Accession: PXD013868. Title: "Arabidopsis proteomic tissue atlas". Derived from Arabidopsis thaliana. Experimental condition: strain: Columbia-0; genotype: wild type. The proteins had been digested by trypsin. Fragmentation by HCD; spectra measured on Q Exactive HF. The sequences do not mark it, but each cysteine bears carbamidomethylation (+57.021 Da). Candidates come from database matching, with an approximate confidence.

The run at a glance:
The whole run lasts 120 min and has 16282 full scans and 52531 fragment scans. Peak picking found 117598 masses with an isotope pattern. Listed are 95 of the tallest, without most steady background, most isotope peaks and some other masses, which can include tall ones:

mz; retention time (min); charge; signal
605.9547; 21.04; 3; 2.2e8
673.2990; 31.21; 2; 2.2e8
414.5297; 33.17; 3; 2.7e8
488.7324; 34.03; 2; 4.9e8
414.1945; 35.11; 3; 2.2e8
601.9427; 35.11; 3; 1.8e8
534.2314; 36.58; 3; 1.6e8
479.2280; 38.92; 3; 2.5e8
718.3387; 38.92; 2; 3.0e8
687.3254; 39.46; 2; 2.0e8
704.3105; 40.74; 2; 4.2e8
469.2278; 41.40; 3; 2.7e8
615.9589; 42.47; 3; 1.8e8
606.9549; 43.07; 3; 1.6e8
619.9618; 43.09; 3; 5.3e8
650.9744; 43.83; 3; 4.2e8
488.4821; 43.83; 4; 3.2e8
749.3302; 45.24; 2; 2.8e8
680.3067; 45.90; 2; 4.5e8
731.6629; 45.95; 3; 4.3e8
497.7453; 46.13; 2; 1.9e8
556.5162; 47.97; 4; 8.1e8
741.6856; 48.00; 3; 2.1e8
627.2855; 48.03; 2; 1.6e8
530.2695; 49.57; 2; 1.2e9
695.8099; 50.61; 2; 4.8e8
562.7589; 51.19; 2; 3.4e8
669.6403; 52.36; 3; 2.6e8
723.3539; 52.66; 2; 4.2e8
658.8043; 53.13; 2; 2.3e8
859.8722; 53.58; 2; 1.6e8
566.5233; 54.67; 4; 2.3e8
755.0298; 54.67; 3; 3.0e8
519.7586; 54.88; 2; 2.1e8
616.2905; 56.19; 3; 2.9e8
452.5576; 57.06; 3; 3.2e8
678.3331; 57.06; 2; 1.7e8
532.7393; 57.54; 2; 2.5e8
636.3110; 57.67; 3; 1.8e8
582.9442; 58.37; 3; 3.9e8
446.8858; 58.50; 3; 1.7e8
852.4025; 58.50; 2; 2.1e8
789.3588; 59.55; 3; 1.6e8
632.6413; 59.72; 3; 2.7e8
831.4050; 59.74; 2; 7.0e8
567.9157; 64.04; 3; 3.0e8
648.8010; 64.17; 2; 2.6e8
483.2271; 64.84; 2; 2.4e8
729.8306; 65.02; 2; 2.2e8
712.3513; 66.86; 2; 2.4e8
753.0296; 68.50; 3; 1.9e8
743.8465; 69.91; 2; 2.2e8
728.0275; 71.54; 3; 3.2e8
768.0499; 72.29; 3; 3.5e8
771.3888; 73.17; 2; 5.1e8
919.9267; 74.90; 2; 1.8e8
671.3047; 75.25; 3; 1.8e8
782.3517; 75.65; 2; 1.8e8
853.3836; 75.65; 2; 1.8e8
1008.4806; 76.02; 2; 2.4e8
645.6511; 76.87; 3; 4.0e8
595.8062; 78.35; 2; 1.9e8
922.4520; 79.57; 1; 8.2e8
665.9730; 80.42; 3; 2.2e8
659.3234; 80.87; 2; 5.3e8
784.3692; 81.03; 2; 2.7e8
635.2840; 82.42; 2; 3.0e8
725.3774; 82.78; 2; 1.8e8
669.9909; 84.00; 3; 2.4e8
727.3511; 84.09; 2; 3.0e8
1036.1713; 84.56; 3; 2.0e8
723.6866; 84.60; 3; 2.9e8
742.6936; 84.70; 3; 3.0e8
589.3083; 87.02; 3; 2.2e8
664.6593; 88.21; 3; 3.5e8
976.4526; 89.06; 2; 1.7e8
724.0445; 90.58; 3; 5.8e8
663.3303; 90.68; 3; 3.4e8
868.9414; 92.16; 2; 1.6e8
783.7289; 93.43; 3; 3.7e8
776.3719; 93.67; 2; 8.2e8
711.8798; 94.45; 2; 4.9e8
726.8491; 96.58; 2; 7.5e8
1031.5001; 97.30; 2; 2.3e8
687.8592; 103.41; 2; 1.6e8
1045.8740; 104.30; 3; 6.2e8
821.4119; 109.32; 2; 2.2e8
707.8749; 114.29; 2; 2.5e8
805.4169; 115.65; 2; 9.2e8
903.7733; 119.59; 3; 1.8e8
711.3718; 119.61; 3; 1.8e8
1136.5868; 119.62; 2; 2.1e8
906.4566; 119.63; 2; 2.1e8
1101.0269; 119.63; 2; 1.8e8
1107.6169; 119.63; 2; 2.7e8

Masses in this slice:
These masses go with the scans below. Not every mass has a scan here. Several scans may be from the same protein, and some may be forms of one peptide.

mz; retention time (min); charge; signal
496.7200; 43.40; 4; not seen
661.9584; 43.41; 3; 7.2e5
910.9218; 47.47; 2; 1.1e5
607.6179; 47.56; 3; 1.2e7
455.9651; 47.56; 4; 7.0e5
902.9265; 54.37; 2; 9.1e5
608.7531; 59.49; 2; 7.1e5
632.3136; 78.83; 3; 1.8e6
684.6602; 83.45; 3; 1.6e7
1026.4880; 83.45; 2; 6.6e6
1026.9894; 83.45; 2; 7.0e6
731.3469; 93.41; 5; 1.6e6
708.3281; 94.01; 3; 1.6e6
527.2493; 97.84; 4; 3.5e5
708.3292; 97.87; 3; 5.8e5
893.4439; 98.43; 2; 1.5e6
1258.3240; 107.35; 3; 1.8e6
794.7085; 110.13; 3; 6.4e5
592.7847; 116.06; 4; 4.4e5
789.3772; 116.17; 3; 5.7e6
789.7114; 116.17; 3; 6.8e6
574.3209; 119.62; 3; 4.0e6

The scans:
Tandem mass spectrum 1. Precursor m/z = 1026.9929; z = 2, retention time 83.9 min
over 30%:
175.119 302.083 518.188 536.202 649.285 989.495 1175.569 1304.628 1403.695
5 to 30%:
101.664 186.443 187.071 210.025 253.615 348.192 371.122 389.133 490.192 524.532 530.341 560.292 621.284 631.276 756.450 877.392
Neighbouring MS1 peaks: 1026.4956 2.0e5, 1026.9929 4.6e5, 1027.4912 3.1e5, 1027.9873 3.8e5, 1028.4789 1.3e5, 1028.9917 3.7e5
Rank 1: DGESFIVEWNESEGAVKR isolated at M+1
Assignment confidence: 90%
Source protein: Protein TOPLESS (TPL, Q94AI7) (or a close relative)
Annotated peaks: {"1403.695": "y_12", "1304.628": "y_11", "1175.569": "y_10", "518.188": "b_5-H2O", "989.495": "y_9", "536.202": "b_5", "175.119": "y_1", "649.285": "b_6", "631.276": "b_6-H2O", "621.284": "a_6", "530.341": "y_5", "389.133": "b_4", "371.122": "b_4-H2O", "877.392": "b_8", "187.071": "int(GE)", "348.192": "int(SFI)"}

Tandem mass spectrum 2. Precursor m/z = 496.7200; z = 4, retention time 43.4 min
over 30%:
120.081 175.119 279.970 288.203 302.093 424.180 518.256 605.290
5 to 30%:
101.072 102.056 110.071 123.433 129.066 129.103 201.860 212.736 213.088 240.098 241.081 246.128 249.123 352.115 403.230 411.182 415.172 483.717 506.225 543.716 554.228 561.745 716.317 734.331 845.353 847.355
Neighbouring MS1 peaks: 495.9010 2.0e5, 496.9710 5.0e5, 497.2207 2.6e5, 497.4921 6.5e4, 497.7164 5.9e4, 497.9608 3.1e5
Rank 1: CIHHSPDFQQESDDLR
Assignment confidence: 99%
Source protein: Probable Ufm1-specific protease (At3g48380, Q9STL8)
Annotated peaks: {"288.203": "y_2", "605.290": "y_5", "120.081": "immonium F", "424.180": "b_7 2+", "518.256": "y_4", "175.119": "y_1", "403.230": "y_3", "102.056": "immonium E", "734.331": "y_6", "716.317": "y_6-H2O", "101.072": "immonium Q", "561.745": "b_9 2+", "110.071": "immonium H", "847.355": "b_7", "411.182": "b_3", "415.172": "b_7-H2O 2+", "246.128": "a_2", "213.088": "int(PD)"}

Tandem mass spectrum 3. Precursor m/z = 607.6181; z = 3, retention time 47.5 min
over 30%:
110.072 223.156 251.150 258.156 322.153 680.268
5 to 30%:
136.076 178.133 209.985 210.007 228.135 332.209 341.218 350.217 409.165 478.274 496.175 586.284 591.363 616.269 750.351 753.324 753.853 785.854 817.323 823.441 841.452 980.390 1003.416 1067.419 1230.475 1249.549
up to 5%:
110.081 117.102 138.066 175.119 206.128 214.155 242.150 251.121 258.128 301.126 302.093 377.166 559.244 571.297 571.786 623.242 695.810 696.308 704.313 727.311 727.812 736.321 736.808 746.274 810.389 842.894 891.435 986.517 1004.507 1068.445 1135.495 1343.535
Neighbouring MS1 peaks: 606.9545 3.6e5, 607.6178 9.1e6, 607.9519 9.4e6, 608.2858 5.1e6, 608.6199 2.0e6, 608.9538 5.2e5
Rank 1: HIVQLYSYHGGEDM[+15.9949]R
Assignment confidence: 99%
Source protein: Protein TOPLESS (TPL, Q94AI7) (or a close relative)
Annotated peaks: {"110.072": "immonium H", "223.156": "a_2", "251.150": "b_2", "322.153": "y_2", "258.156": "y_2-CH4SO", "680.268": "y_6", "616.269": "y_6-CH4SO", "136.076": "immonium Y", "228.135": "int(VQ)", "785.854": "y_13 2+", "753.853": "y_13-CH4SO 2+", "409.165": "y_7 2+", "341.218": "int(IVQ)", "591.363": "b_5", "753.324": "y_7-CH4SO", "332.209": "b_3-H2O", "817.323": "y_7", "1067.419": "y_9", "750.351": "b_13 2+", "1230.475": "y_10", "350.217": "b_3", "478.274": "b_4", "1003.416": "y_9-CH4SO", "586.284": "precursor-CH4SO 3+", "841.452": "b_7", "823.441": "b_7-H2O", "980.390": "y_8", "377.166": "y_7-CH4SO 2+", "1004.507": "b_8", "175.119": "y_1", "736.321": "y_12 2+", "727.812": "y_12-NH3 2+", "704.313": "y_12-CH4SO 2+", "559.244": "y_5-CH4SO", "214.155": "int(QL-CO)", "623.242": "y_5", "242.150": "int(QL)", "571.297": "b_9 2+", "986.517": "b_8-H2O", "727.311": "y_12-H2O 2+", "301.126": "int(YH)"}

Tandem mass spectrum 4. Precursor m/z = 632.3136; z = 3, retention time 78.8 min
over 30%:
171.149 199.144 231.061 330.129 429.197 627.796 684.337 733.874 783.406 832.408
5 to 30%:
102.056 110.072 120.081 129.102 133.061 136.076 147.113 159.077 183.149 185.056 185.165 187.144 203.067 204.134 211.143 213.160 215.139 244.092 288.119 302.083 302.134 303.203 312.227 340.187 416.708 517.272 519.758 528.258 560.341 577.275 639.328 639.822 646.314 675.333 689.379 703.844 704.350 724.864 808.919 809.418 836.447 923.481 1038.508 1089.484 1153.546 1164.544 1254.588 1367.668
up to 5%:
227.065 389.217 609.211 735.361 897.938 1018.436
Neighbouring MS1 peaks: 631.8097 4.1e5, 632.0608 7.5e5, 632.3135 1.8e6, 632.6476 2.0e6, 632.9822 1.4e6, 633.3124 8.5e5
Rank 1: DDVVVLTDDSFEKEVGK
Assignment confidence: 99%
Source protein: Protein disulfide-isomerase like 2-1 (PDIL2-1, O22263)
Annotated peaks: {"330.129": "b_3", "231.061": "b_2", "684.337": "y_12 2+", "733.874": "y_13 2+", "627.796": "y_11 2+", "171.149": "int(VV-CO)", "429.197": "b_4", "199.144": "int(VV)", "783.406": "y_14 2+", "185.165": "int(VL-CO)", "204.134": "y_2", "1254.588": "y_11", "129.102": "y_1-H2O", "302.134": "a_3", "203.067": "a_2", "213.160": "int(VL)", "303.203": "y_3", "577.275": "y_10 2+", "1153.546": "y_10", "1038.508": "y_9", "147.113": "y_1", "215.139": "int(LT)", "689.379": "y_6", "120.081": "immonium F", "519.758": "y_9 2+", "560.341": "y_5", "675.333": "y_12-H2O 2+", "187.144": "int(LT-CO)", "836.447": "y_7", "1367.668": "y_12", "923.481": "y_8", "724.864": "y_13-H2O 2+", "312.227": "int(VVL)", "102.056": "immonium E"}

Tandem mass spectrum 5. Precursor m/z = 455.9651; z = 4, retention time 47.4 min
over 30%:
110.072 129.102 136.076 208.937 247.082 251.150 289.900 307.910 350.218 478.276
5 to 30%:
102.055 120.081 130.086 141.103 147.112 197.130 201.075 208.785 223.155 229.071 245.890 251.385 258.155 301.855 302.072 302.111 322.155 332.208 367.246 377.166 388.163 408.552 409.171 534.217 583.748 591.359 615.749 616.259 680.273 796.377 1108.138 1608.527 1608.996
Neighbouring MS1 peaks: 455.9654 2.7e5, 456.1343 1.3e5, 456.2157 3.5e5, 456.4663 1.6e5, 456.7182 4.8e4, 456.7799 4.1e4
The same neutral mass as scan 3, at another charge and at about the same time. Recurring here: that scan's b_2, b_3, b_4, b_5, y_2, y_6 and y_7 2+.
Rank 1: HIVQLYSYHGGEDM[+15.9949]R
Assignment confidence: 99%
Source protein: Protein TOPLESS (TPL, Q94AI7) (or a close relative)
Annotated peaks: {"136.076": "immonium Y", "110.072": "immonium H", "251.150": "b_2", "350.218": "b_3", "478.276": "b_4", "680.273": "y_6", "332.208": "b_3-H2O", "223.155": "a_2", "322.155": "y_2", "409.171": "y_7 2+", "258.155": "y_2-CH4SO", "583.748": "y_10-CH4SO 2+", "377.166": "y_7-CH4SO 2+", "534.217": "y_9 2+", "591.359": "b_5", "615.749": "y_10 2+", "388.163": "int(SYH)", "102.055": "immonium E"}

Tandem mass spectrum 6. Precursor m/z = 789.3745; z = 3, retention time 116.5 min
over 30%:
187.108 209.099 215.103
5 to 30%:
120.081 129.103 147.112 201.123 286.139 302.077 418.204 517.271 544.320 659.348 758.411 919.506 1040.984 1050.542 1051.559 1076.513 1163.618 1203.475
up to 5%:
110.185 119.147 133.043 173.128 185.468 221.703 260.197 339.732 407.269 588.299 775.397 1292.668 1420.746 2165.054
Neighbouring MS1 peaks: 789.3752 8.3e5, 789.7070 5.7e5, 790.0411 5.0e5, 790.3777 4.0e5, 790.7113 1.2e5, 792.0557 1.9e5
Rank 1: DVAGCDEAKQEIMEFVHFLK
Assignment confidence: 99%
Source protein: ATP-dependent zinc metalloprotease FTSH 3, mitochondrial (FTSH3, Q84WU8)
Annotated peaks: {"187.108": "a_2", "215.103": "b_2", "1050.542": "y_8", "1076.513": "y_18 2+", "120.081": "immonium F", "544.320": "y_4", "1040.984": "y_17 2+", "286.139": "b_3", "147.112": "y_1", "1163.618": "y_9", "919.506": "y_7", "129.103": "y_1-H2O", "517.271": "y_8-NH3 2+", "1203.475": "b_11", "1292.668": "y_10", "1420.746": "y_11", "260.197": "y_2", "407.269": "y_3", "133.043": "immonium C(cam)"}

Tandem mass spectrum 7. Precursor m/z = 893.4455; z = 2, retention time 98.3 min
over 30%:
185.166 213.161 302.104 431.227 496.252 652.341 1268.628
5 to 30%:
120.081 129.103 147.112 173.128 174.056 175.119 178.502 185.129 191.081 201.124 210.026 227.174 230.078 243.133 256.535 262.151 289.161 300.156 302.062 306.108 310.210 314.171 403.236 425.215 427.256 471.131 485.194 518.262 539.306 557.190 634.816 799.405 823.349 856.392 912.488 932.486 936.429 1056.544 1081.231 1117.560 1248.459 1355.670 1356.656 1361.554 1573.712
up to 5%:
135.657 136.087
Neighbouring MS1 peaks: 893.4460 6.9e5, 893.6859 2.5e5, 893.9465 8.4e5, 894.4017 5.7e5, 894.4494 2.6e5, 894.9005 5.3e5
Rank 1: VIW[+31.9898]SPDGSLFGVAYSR
Assignment confidence: 90%
Source protein: Protein TOPLESS (TPL, Q94AI7) (or a close relative)
Annotated peaks: {"1268.628": "y_12", "185.166": "a_2", "431.227": "b_3", "213.161": "b_2", "496.252": "y_4", "652.341": "y_6", "1355.670": "y_13", "799.405": "y_7", "175.119": "y_1", "120.081": "immonium F", "634.816": "y_12 2+", "1056.544": "y_10", "518.262": "b_4", "1573.712": "y_14", "306.108": "int(W[+31.9898]S)", "425.215": "y_3", "201.124": "int(SL)", "262.151": "y_2", "912.488": "y_8", "856.392": "b_8-H2O", "173.128": "int(SL-CO)", "403.236": "a_3"}

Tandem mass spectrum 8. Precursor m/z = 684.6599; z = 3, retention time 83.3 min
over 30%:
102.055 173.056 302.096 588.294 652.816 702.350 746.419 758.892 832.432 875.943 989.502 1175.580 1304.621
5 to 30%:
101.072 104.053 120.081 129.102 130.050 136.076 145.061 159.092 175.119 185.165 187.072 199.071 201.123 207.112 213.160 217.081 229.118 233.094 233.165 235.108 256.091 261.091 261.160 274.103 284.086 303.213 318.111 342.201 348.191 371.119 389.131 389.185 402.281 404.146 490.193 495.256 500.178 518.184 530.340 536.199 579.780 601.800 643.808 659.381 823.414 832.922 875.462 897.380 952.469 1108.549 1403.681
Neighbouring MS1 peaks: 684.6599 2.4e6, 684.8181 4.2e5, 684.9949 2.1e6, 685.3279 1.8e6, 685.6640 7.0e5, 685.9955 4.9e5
Rank 1: DGESFIVEWNESEGAVKR
Assignment confidence: 99%
Source protein: Protein TOPLESS (TPL, Q94AI7) (or a close relative)
Annotated peaks: {"702.350": "y_12 2+", "302.096": "b_3", "758.892": "y_13 2+", "875.943": "y_15 2+", "652.816": "y_11 2+", "173.056": "b_2", "989.502": "y_9", "1175.580": "y_10", "832.432": "y_14 2+", "746.419": "y_7", "102.055": "immonium E", "588.294": "y_10 2+", "1304.621": "y_11", "348.191": "int(SFI)", "371.119": "b_4-H2O", "175.119": "y_1", "145.061": "a_2", "643.808": "y_11-H2O 2+", "235.108": "int(SF)", "530.340": "y_5", "518.184": "b_5-H2O", "120.081": "immonium F", "159.092": "immonium W", "389.131": "b_4", "217.081": "int(ES)", "185.165": "int(IV-CO)", "875.462": "y_8", "187.072": "int(GE)", "284.086": "b_3-H2O", "303.213": "y_2", "261.160": "int(FI)", "274.103": "a_3", "213.160": "int(IV)", "233.165": "int(FI-CO)", "207.112": "int(SF-CO)", "659.381": "y_6", "229.118": "int(VE)", "495.256": "y_9 2+", "201.123": "int(VE-CO)", "579.780": "y_10-NH3 2+", "1403.681": "y_12", "402.281": "y_3", "536.199": "b_5", "199.071": "int(ES-H2O)", "342.201": "int(IVE)", "823.414": "y_14-H2O 2+"}

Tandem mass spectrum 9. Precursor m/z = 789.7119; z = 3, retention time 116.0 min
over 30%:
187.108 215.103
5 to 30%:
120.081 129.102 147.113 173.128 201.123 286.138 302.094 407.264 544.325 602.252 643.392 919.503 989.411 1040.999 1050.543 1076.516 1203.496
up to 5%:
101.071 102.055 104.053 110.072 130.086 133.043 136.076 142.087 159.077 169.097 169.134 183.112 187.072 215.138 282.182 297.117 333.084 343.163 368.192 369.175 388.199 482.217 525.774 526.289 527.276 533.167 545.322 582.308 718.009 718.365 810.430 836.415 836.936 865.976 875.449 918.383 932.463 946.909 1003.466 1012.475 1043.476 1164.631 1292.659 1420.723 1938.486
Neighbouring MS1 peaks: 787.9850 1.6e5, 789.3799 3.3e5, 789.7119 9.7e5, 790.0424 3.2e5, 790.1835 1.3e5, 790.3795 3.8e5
Rank 1: DVAGCDEAKQEIMEFVHFLK isolated at M+1
Assignment confidence: 99%
Source protein: ATP-dependent zinc metalloprotease FTSH 3, mitochondrial (FTSH3, Q84WU8)
Annotated peaks: {"187.108": "a_2", "215.103": "b_2", "1050.543": "y_8", "1076.516": "y_18 2+", "1040.999": "y_17 2+", "919.503": "y_7", "544.325": "y_4", "286.138": "b_3", "643.392": "y_5", "129.102": "y_1-H2O", "1203.496": "b_11", "147.113": "y_1", "407.264": "y_3", "602.252": "b_11 2+", "120.081": "immonium F", "1012.475": "y_16 2+", "110.072": "immonium H", "932.463": "y_15 2+", "1003.466": "y_16-H2O 2+", "1292.659": "y_10", "101.071": "immonium Q", "1420.723": "y_11", "810.430": "y_13 2+", "718.009": "y_18 3+", "130.086": "y_1-NH3", "343.163": "b_4", "525.774": "y_8 2+", "133.043": "immonium C(cam)", "333.084": "int(GCD)", "104.053": "immonium M", "102.055": "immonium E", "582.308": "y_9 2+"}

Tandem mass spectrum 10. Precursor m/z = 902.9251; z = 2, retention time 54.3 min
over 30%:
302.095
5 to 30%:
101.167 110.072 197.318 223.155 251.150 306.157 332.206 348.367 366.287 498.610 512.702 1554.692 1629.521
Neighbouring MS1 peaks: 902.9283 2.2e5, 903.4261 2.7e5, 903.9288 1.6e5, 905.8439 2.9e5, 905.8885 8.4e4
Rank 1: HIVQLYSYHGGEDMR
Assignment confidence: 60%
Source protein: Protein TOPLESS (TPL, Q94AI7) (or a close relative), if the peptide is right
Annotated peaks: {"223.155": "a_2", "251.150": "b_2", "306.157": "y_2", "332.206": "b_3-H2O", "1554.692": "y_13", "110.072": "immonium H"}

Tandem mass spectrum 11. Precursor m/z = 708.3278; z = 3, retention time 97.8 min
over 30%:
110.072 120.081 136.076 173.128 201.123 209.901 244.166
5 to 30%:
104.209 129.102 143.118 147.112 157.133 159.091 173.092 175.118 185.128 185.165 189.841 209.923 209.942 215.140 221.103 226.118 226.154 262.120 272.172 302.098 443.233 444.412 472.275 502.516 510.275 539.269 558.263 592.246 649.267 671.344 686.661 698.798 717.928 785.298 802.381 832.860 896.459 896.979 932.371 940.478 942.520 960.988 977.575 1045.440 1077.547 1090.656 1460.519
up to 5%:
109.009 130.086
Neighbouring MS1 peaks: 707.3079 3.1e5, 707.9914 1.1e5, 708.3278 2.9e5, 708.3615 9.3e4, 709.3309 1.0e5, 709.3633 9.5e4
Rank 1: HM[+15.9949]QENEFLHDVFSFTPK isolated at M+1
Assignment confidence: 98%
Source protein: Interferon-related developmental regulator family protein / IFRD protein family (SAT32, F4HUS5)
Annotated peaks: {"244.166": "y_2", "110.072": "immonium H", "120.081": "immonium F", "129.102": "y_1-H2O", "686.661": "precursor-CH4SO 3+", "147.112": "y_1", "226.154": "y_2-H2O", "1077.547": "y_9", "649.267": "b_10 2+", "940.478": "y_8", "539.269": "y_9 2+", "698.798": "b_11 2+", "932.371": "b_7", "221.103": "b_2-CH4SO", "785.298": "b_6", "1045.440": "b_8", "592.246": "b_5-CH4SO", "130.086": "y_1-NH3"}

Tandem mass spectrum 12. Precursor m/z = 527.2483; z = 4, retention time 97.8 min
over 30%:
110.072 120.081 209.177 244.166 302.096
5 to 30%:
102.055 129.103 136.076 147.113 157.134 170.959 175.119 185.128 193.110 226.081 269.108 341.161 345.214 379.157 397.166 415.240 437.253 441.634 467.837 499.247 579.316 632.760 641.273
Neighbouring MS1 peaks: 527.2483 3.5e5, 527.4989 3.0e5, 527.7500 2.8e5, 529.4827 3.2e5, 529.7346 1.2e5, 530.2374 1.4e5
Rank 1: HMQENEFLHDVFSFTPK
Assignment confidence: 90%
Source protein: Interferon-related developmental regulator family protein / IFRD protein family (SAT32, F4HUS5)
Annotated peaks: {"120.081": "immonium F", "110.072": "immonium H", "244.166": "y_2", "379.157": "b_3-H2O", "269.108": "b_2", "102.055": "immonium E", "147.113": "y_1", "129.103": "y_1-H2O", "641.273": "b_10 2+", "632.760": "b_10-NH3 2+", "345.214": "y_3", "579.316": "y_5", "397.166": "b_3"}

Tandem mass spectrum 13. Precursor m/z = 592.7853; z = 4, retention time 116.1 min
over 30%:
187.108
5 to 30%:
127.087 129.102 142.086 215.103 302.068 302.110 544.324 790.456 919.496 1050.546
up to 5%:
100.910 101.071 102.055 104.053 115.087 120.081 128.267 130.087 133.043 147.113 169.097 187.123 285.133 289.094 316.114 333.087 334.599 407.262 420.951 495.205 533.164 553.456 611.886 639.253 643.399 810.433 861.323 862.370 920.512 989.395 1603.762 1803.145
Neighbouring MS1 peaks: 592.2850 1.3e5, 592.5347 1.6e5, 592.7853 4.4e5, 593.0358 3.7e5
Rank 1: DVAGCDEAKQEIMEFVHFLK isolated at M+2
Assignment confidence: 90%
Source protein: ATP-dependent zinc metalloprotease FTSH 3, mitochondrial (FTSH3, Q84WU8)
Annotated peaks: {"187.108": "a_2", "215.103": "b_2", "1050.546": "y_8", "919.496": "y_7", "544.324": "y_4", "129.102": "y_1-H2O", "790.456": "y_6", "120.081": "immonium F", "133.043": "immonium C(cam)", "130.087": "y_1-NH3", "147.113": "y_1", "407.262": "y_3", "643.399": "y_5", "102.055": "immonium E", "104.053": "immonium M", "289.094": "int(AGC)", "285.133": "int(HF)", "101.071": "immonium Q", "810.433": "y_13 2+", "862.370": "b_15 2+", "316.114": "int(DEA)", "333.087": "int(GCD)"}

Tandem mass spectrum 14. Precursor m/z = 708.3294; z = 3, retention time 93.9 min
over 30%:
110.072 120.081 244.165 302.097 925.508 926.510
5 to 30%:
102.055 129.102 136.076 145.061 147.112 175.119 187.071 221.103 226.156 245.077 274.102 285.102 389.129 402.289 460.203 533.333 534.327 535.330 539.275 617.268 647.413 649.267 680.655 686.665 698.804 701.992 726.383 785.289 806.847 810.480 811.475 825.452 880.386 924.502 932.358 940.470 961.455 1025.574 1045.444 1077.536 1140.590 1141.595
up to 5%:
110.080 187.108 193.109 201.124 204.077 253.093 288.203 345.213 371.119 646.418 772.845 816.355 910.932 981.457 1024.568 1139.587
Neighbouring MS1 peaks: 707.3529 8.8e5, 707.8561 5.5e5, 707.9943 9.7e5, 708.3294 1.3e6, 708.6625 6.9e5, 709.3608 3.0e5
Rank 1: HM[+15.9949]QENEFLHDVFSFTPK isolated at M+1
Assignment confidence: 98%
Source protein: Interferon-related developmental regulator family protein / IFRD protein family (SAT32, F4HUS5)
Annotated peaks: {"244.165": "y_2", "110.072": "immonium H", "120.081": "immonium F", "686.665": "precursor-CH4SO 3+", "649.267": "b_10 2+", "539.275": "y_9 2+", "226.156": "y_2-H2O", "129.102": "y_1-H2O", "285.102": "b_2", "785.289": "b_6", "102.055": "immonium E", "1077.536": "y_9", "940.470": "y_8", "221.103": "b_2-CH4SO", "147.112": "y_1", "932.358": "b_7", "1045.444": "b_8", "806.847": "b_13-H2O 2+", "701.992": "precursor-H2O 3+", "825.452": "y_7", "698.804": "b_11 2+", "726.383": "y_6", "880.386": "b_14-H2O 2+", "345.213": "y_3", "910.932": "y_15-NH3 2+", "253.093": "int(HD)"}

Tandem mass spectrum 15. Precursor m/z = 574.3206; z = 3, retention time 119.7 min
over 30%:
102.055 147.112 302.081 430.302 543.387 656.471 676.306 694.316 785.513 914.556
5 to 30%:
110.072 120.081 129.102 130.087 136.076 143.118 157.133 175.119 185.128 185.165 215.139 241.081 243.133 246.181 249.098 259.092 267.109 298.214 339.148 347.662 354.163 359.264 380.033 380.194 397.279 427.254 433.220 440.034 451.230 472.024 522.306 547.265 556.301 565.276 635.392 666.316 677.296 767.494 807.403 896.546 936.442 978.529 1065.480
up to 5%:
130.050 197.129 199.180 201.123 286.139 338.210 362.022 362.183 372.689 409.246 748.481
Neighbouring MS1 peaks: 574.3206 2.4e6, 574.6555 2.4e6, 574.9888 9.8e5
Rank 1: EHLANELEELLALVK
Assignment confidence: 99%
Source protein: Neurofilament light protein (At5g25070, Q8L4Q6)
Annotated peaks: {"694.316": "b_6", "543.387": "y_5", "914.556": "y_8", "785.513": "y_7", "430.302": "y_4", "102.055": "a_1", "656.471": "y_6", "147.112": "y_1", "676.306": "b_6-H2O", "380.194": "b_3", "565.276": "b_5", "267.109": "b_2", "807.403": "b_7", "359.264": "y_3", "677.296": "b_6-NH3", "298.214": "int(LLA)", "129.102": "y_1-H2O", "110.072": "immonium H", "246.181": "y_2", "451.230": "b_4", "130.087": "y_1-NH3", "936.442": "b_8", "1065.480": "b_9", "427.254": "int(ELLA)", "185.128": "int(LA)", "347.662": "b_6 2+", "259.092": "int(EE)", "249.098": "b_2-H2O", "215.139": "int(EL-CO)", "896.546": "y_8-H2O", "243.133": "int(EL)", "547.265": "b_5-H2O", "241.081": "int(EE-H2O)", "157.133": "int(LA-CO)", "666.316": "a_6", "397.279": "int(LALV)", "433.220": "b_4-H2O", "339.148": "b_6-NH3 2+", "362.183": "b_3-H2O"}

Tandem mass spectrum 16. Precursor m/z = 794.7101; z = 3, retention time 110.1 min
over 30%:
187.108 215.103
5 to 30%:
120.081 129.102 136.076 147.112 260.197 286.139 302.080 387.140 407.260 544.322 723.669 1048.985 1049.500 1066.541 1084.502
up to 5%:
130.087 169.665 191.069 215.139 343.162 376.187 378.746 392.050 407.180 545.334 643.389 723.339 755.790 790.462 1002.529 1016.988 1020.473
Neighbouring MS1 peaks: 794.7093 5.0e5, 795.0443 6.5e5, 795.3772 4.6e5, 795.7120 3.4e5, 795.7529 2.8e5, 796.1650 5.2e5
Against scan 6, the neutral mass is about 16.01 Da heavier. Recurring here: scan 6's b_2, b_3, y_1, y_2, y_3 and y_4. Shifted by that mass, divided by the ion's charge: scan 6's y_8 to 1066.541, y_17 2+ to 1048.985, y_18 2+ to 1084.502.
Rank 1: DVAGCDEAKQEIM[+15.9949]EFVHFLK
Assignment confidence: 99%
Source protein: ATP-dependent zinc metalloprotease FTSH 3, mitochondrial (FTSH3, Q84WU8)
Annotated peaks: {"187.108": "a_2", "215.103": "b_2", "1084.502": "y_18 2+", "286.139": "b_3", "1048.985": "y_17 2+", "1049.500": "y_8-NH3", "120.081": "immonium F", "129.102": "y_1-H2O", "1066.541": "y_8", "147.112": "y_1", "407.260": "y_3", "723.669": "y_18 3+ isotope", "544.322": "y_4", "260.197": "y_2", "1016.988": "y_17-CH4SO 2+", "1020.473": "y_16 2+", "790.462": "y_6", "643.389": "y_5", "723.339": "y_18 3+", "130.087": "y_1-NH3", "343.162": "b_4", "376.187": "int(EFV)"}

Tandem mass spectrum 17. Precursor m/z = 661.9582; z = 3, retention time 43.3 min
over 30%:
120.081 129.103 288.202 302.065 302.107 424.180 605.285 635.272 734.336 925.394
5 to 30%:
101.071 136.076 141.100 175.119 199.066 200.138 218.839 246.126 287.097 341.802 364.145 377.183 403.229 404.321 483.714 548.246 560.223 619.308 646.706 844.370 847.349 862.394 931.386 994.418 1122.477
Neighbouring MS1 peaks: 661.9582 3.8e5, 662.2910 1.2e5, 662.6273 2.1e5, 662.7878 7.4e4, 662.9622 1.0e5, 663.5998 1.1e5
The same neutral mass as scan 2, at another charge and at about the same time. Shared peaks include scan 2's b_7, b_7 2+, y_1, y_2, y_3, y_5 and y_6.
Rank 1: CIHHSPDFQQESDDLR
Assignment confidence: 99%
Source protein: Probable Ufm1-specific protease (At3g48380, Q9STL8)
Annotated peaks: {"288.202": "y_2", "120.081": "immonium F", "734.336": "y_6", "424.180": "b_7 2+", "605.285": "y_5", "635.272": "b_5", "246.126": "a_2", "862.394": "y_7", "847.349": "b_7", "994.418": "b_8", "844.370": "y_7-H2O", "175.119": "y_1", "403.229": "y_3", "1122.477": "b_9", "101.071": "immonium Q", "548.246": "b_4"}

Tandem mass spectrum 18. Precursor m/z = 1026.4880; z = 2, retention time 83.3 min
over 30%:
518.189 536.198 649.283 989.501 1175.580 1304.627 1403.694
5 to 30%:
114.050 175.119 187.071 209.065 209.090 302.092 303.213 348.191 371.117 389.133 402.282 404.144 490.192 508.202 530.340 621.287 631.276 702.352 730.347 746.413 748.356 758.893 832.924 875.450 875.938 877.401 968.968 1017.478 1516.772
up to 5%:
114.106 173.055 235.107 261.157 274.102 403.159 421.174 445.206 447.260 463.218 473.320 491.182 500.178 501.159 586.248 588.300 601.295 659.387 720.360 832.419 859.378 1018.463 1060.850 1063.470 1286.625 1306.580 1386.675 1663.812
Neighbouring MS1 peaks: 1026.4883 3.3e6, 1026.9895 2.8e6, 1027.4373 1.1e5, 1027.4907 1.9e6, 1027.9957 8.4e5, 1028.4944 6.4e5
The same neutral mass as scan 8, in a different charge state and at about the same time. Shared peaks include that scan's y_10, y_10 2+, y_11, y_12, y_12 2+, y_13 2+, y_14 2+ and y_15 2+.
Rank 1: DGESFIVEWNESEGAVKR
Assignment confidence: 99%
Source protein: Protein TOPLESS (TPL, Q94AI7) (or a close relative)
Annotated peaks: {"1304.627": "y_11", "1403.694": "y_12", "1175.580": "y_10", "518.189": "b_5-H2O", "989.501": "y_9", "536.198": "b_5", "649.283": "b_6", "175.119": "y_1", "1516.772": "y_13", "530.340": "y_5", "746.413": "y_7", "748.356": "b_7", "875.938": "y_15 2+", "371.117": "b_4-H2O", "389.133": "b_4", "875.450": "y_8", "758.893": "y_13 2+", "631.276": "b_6-H2O", "303.213": "y_2", "968.968": "y_17 2+", "508.202": "a_5", "1017.478": "precursor-H2O 2+", "621.287": "a_6", "702.352": "y_12 2+", "877.401": "b_8", "348.191": "int(SFI)", "402.282": "y_3", "187.071": "int(GE)", "832.924": "y_14 2+ isotope", "730.347": "b_7-H2O", "1306.580": "b_11", "1063.470": "b_9", "832.419": "y_14 2+", "659.387": "y_6", "1386.675": "y_12-NH3", "235.107": "int(SF)", "473.320": "y_4", "859.378": "b_8-H2O", "720.360": "a_7", "274.102": "a_3", "1286.625": "y_11-H2O", "447.260": "int(SFIV)", "1663.812": "y_14", "173.055": "b_2", "421.174": "int(GESF)", "588.300": "y_10 2+"}

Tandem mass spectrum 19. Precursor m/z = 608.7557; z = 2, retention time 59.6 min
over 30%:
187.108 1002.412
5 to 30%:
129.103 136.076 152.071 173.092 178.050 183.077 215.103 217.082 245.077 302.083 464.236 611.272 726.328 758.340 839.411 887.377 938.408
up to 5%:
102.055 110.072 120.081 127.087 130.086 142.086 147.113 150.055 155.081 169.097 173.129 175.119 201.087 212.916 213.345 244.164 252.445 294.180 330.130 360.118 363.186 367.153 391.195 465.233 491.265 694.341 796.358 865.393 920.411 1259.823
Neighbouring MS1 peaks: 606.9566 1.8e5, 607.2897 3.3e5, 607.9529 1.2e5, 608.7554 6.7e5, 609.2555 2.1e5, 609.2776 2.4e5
Rank 1: DVDEFM[+15.9949]TSEK
Assignment confidence: 99%
Source protein: Neurofilament light protein (At5g25070, Q8L4Q6)
Annotated peaks: {"187.108": "a_2", "1002.412": "y_8", "938.408": "y_8-CH4SO", "215.103": "b_2", "758.340": "y_6", "245.077": "int(DE)", "129.103": "y_1-H2O", "611.272": "y_5", "217.082": "int(SE)", "887.377": "y_7", "464.236": "y_4", "147.113": "y_1", "694.341": "y_6-CH4SO", "330.130": "b_3", "102.055": "immonium E", "363.186": "y_3", "120.081": "immonium F", "130.086": "y_1-NH3"}

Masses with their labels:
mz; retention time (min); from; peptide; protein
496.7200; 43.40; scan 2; CIHHSPDFQQESDDLR; At3g48380
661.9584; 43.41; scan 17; CIHHSPDFQQESDDLR; At3g48380
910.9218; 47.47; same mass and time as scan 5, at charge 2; HIVQLYSYHGGEDM[+15.9949]R; TPL (or a close relative)
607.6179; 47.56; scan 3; HIVQLYSYHGGEDM[+15.9949]R; TPL (or a close relative)
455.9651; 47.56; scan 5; HIVQLYSYHGGEDM[+15.9949]R; TPL (or a close relative)
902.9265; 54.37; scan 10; HIVQLYSYHGGEDMR (uncertain); TPL (or a close relative), if the peptide is right
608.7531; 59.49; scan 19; DVDEFM[+15.9949]TSEK; Neurofilament light protein (Q8L4Q6)
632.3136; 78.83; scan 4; DDVVVLTDDSFEKEVGK; PDIL2-1
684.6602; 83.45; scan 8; DGESFIVEWNESEGAVKR; TPL (or a close relative)
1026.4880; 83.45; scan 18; DGESFIVEWNESEGAVKR; TPL (or a close relative)
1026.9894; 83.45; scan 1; DGESFIVEWNESEGAVKR isolated at M+1; TPL (or a close relative)
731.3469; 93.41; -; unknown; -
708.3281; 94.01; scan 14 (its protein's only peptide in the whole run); HM[+15.9949]QENEFLHDVFSFTPK isolated at M+1; SAT32 (rests on one peptide)
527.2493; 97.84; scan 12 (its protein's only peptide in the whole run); HMQENEFLHDVFSFTPK; SAT32 (rests on one peptide)
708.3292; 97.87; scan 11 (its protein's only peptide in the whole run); HM[+15.9949]QENEFLHDVFSFTPK isolated at M+1; SAT32 (rests on one peptide)
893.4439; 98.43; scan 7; VIW[+31.9898]SPDGSLFGVAYSR; TPL (or a close relative)
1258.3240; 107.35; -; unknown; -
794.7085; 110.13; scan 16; DVAGCDEAKQEIM[+15.9949]EFVHFLK; FTSH3
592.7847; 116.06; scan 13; DVAGCDEAKQEIMEFVHFLK isolated at M+2; FTSH3
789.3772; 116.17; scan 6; DVAGCDEAKQEIMEFVHFLK; FTSH3
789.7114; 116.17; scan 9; DVAGCDEAKQEIMEFVHFLK isolated at M+1; FTSH3
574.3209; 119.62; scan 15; EHLANELEELLALVK; Neurofilament light protein (Q8L4Q6)

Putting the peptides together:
- Scans 1, 3, 5, 7, 8 and 18: 3 peptides of Protein TOPLESS (TPL, Q94AI7). These scans cover residues 423-453 and 573-590 of its 1131 residues. Each could also come from a close relative. Scan 10 may belong here too.
- Scans 15 and 19: 2 peptides of Neurofilament light protein (At5g25070, Q8L4Q6). These scans cover residues 387-401 and 462-471 of its 736 residues.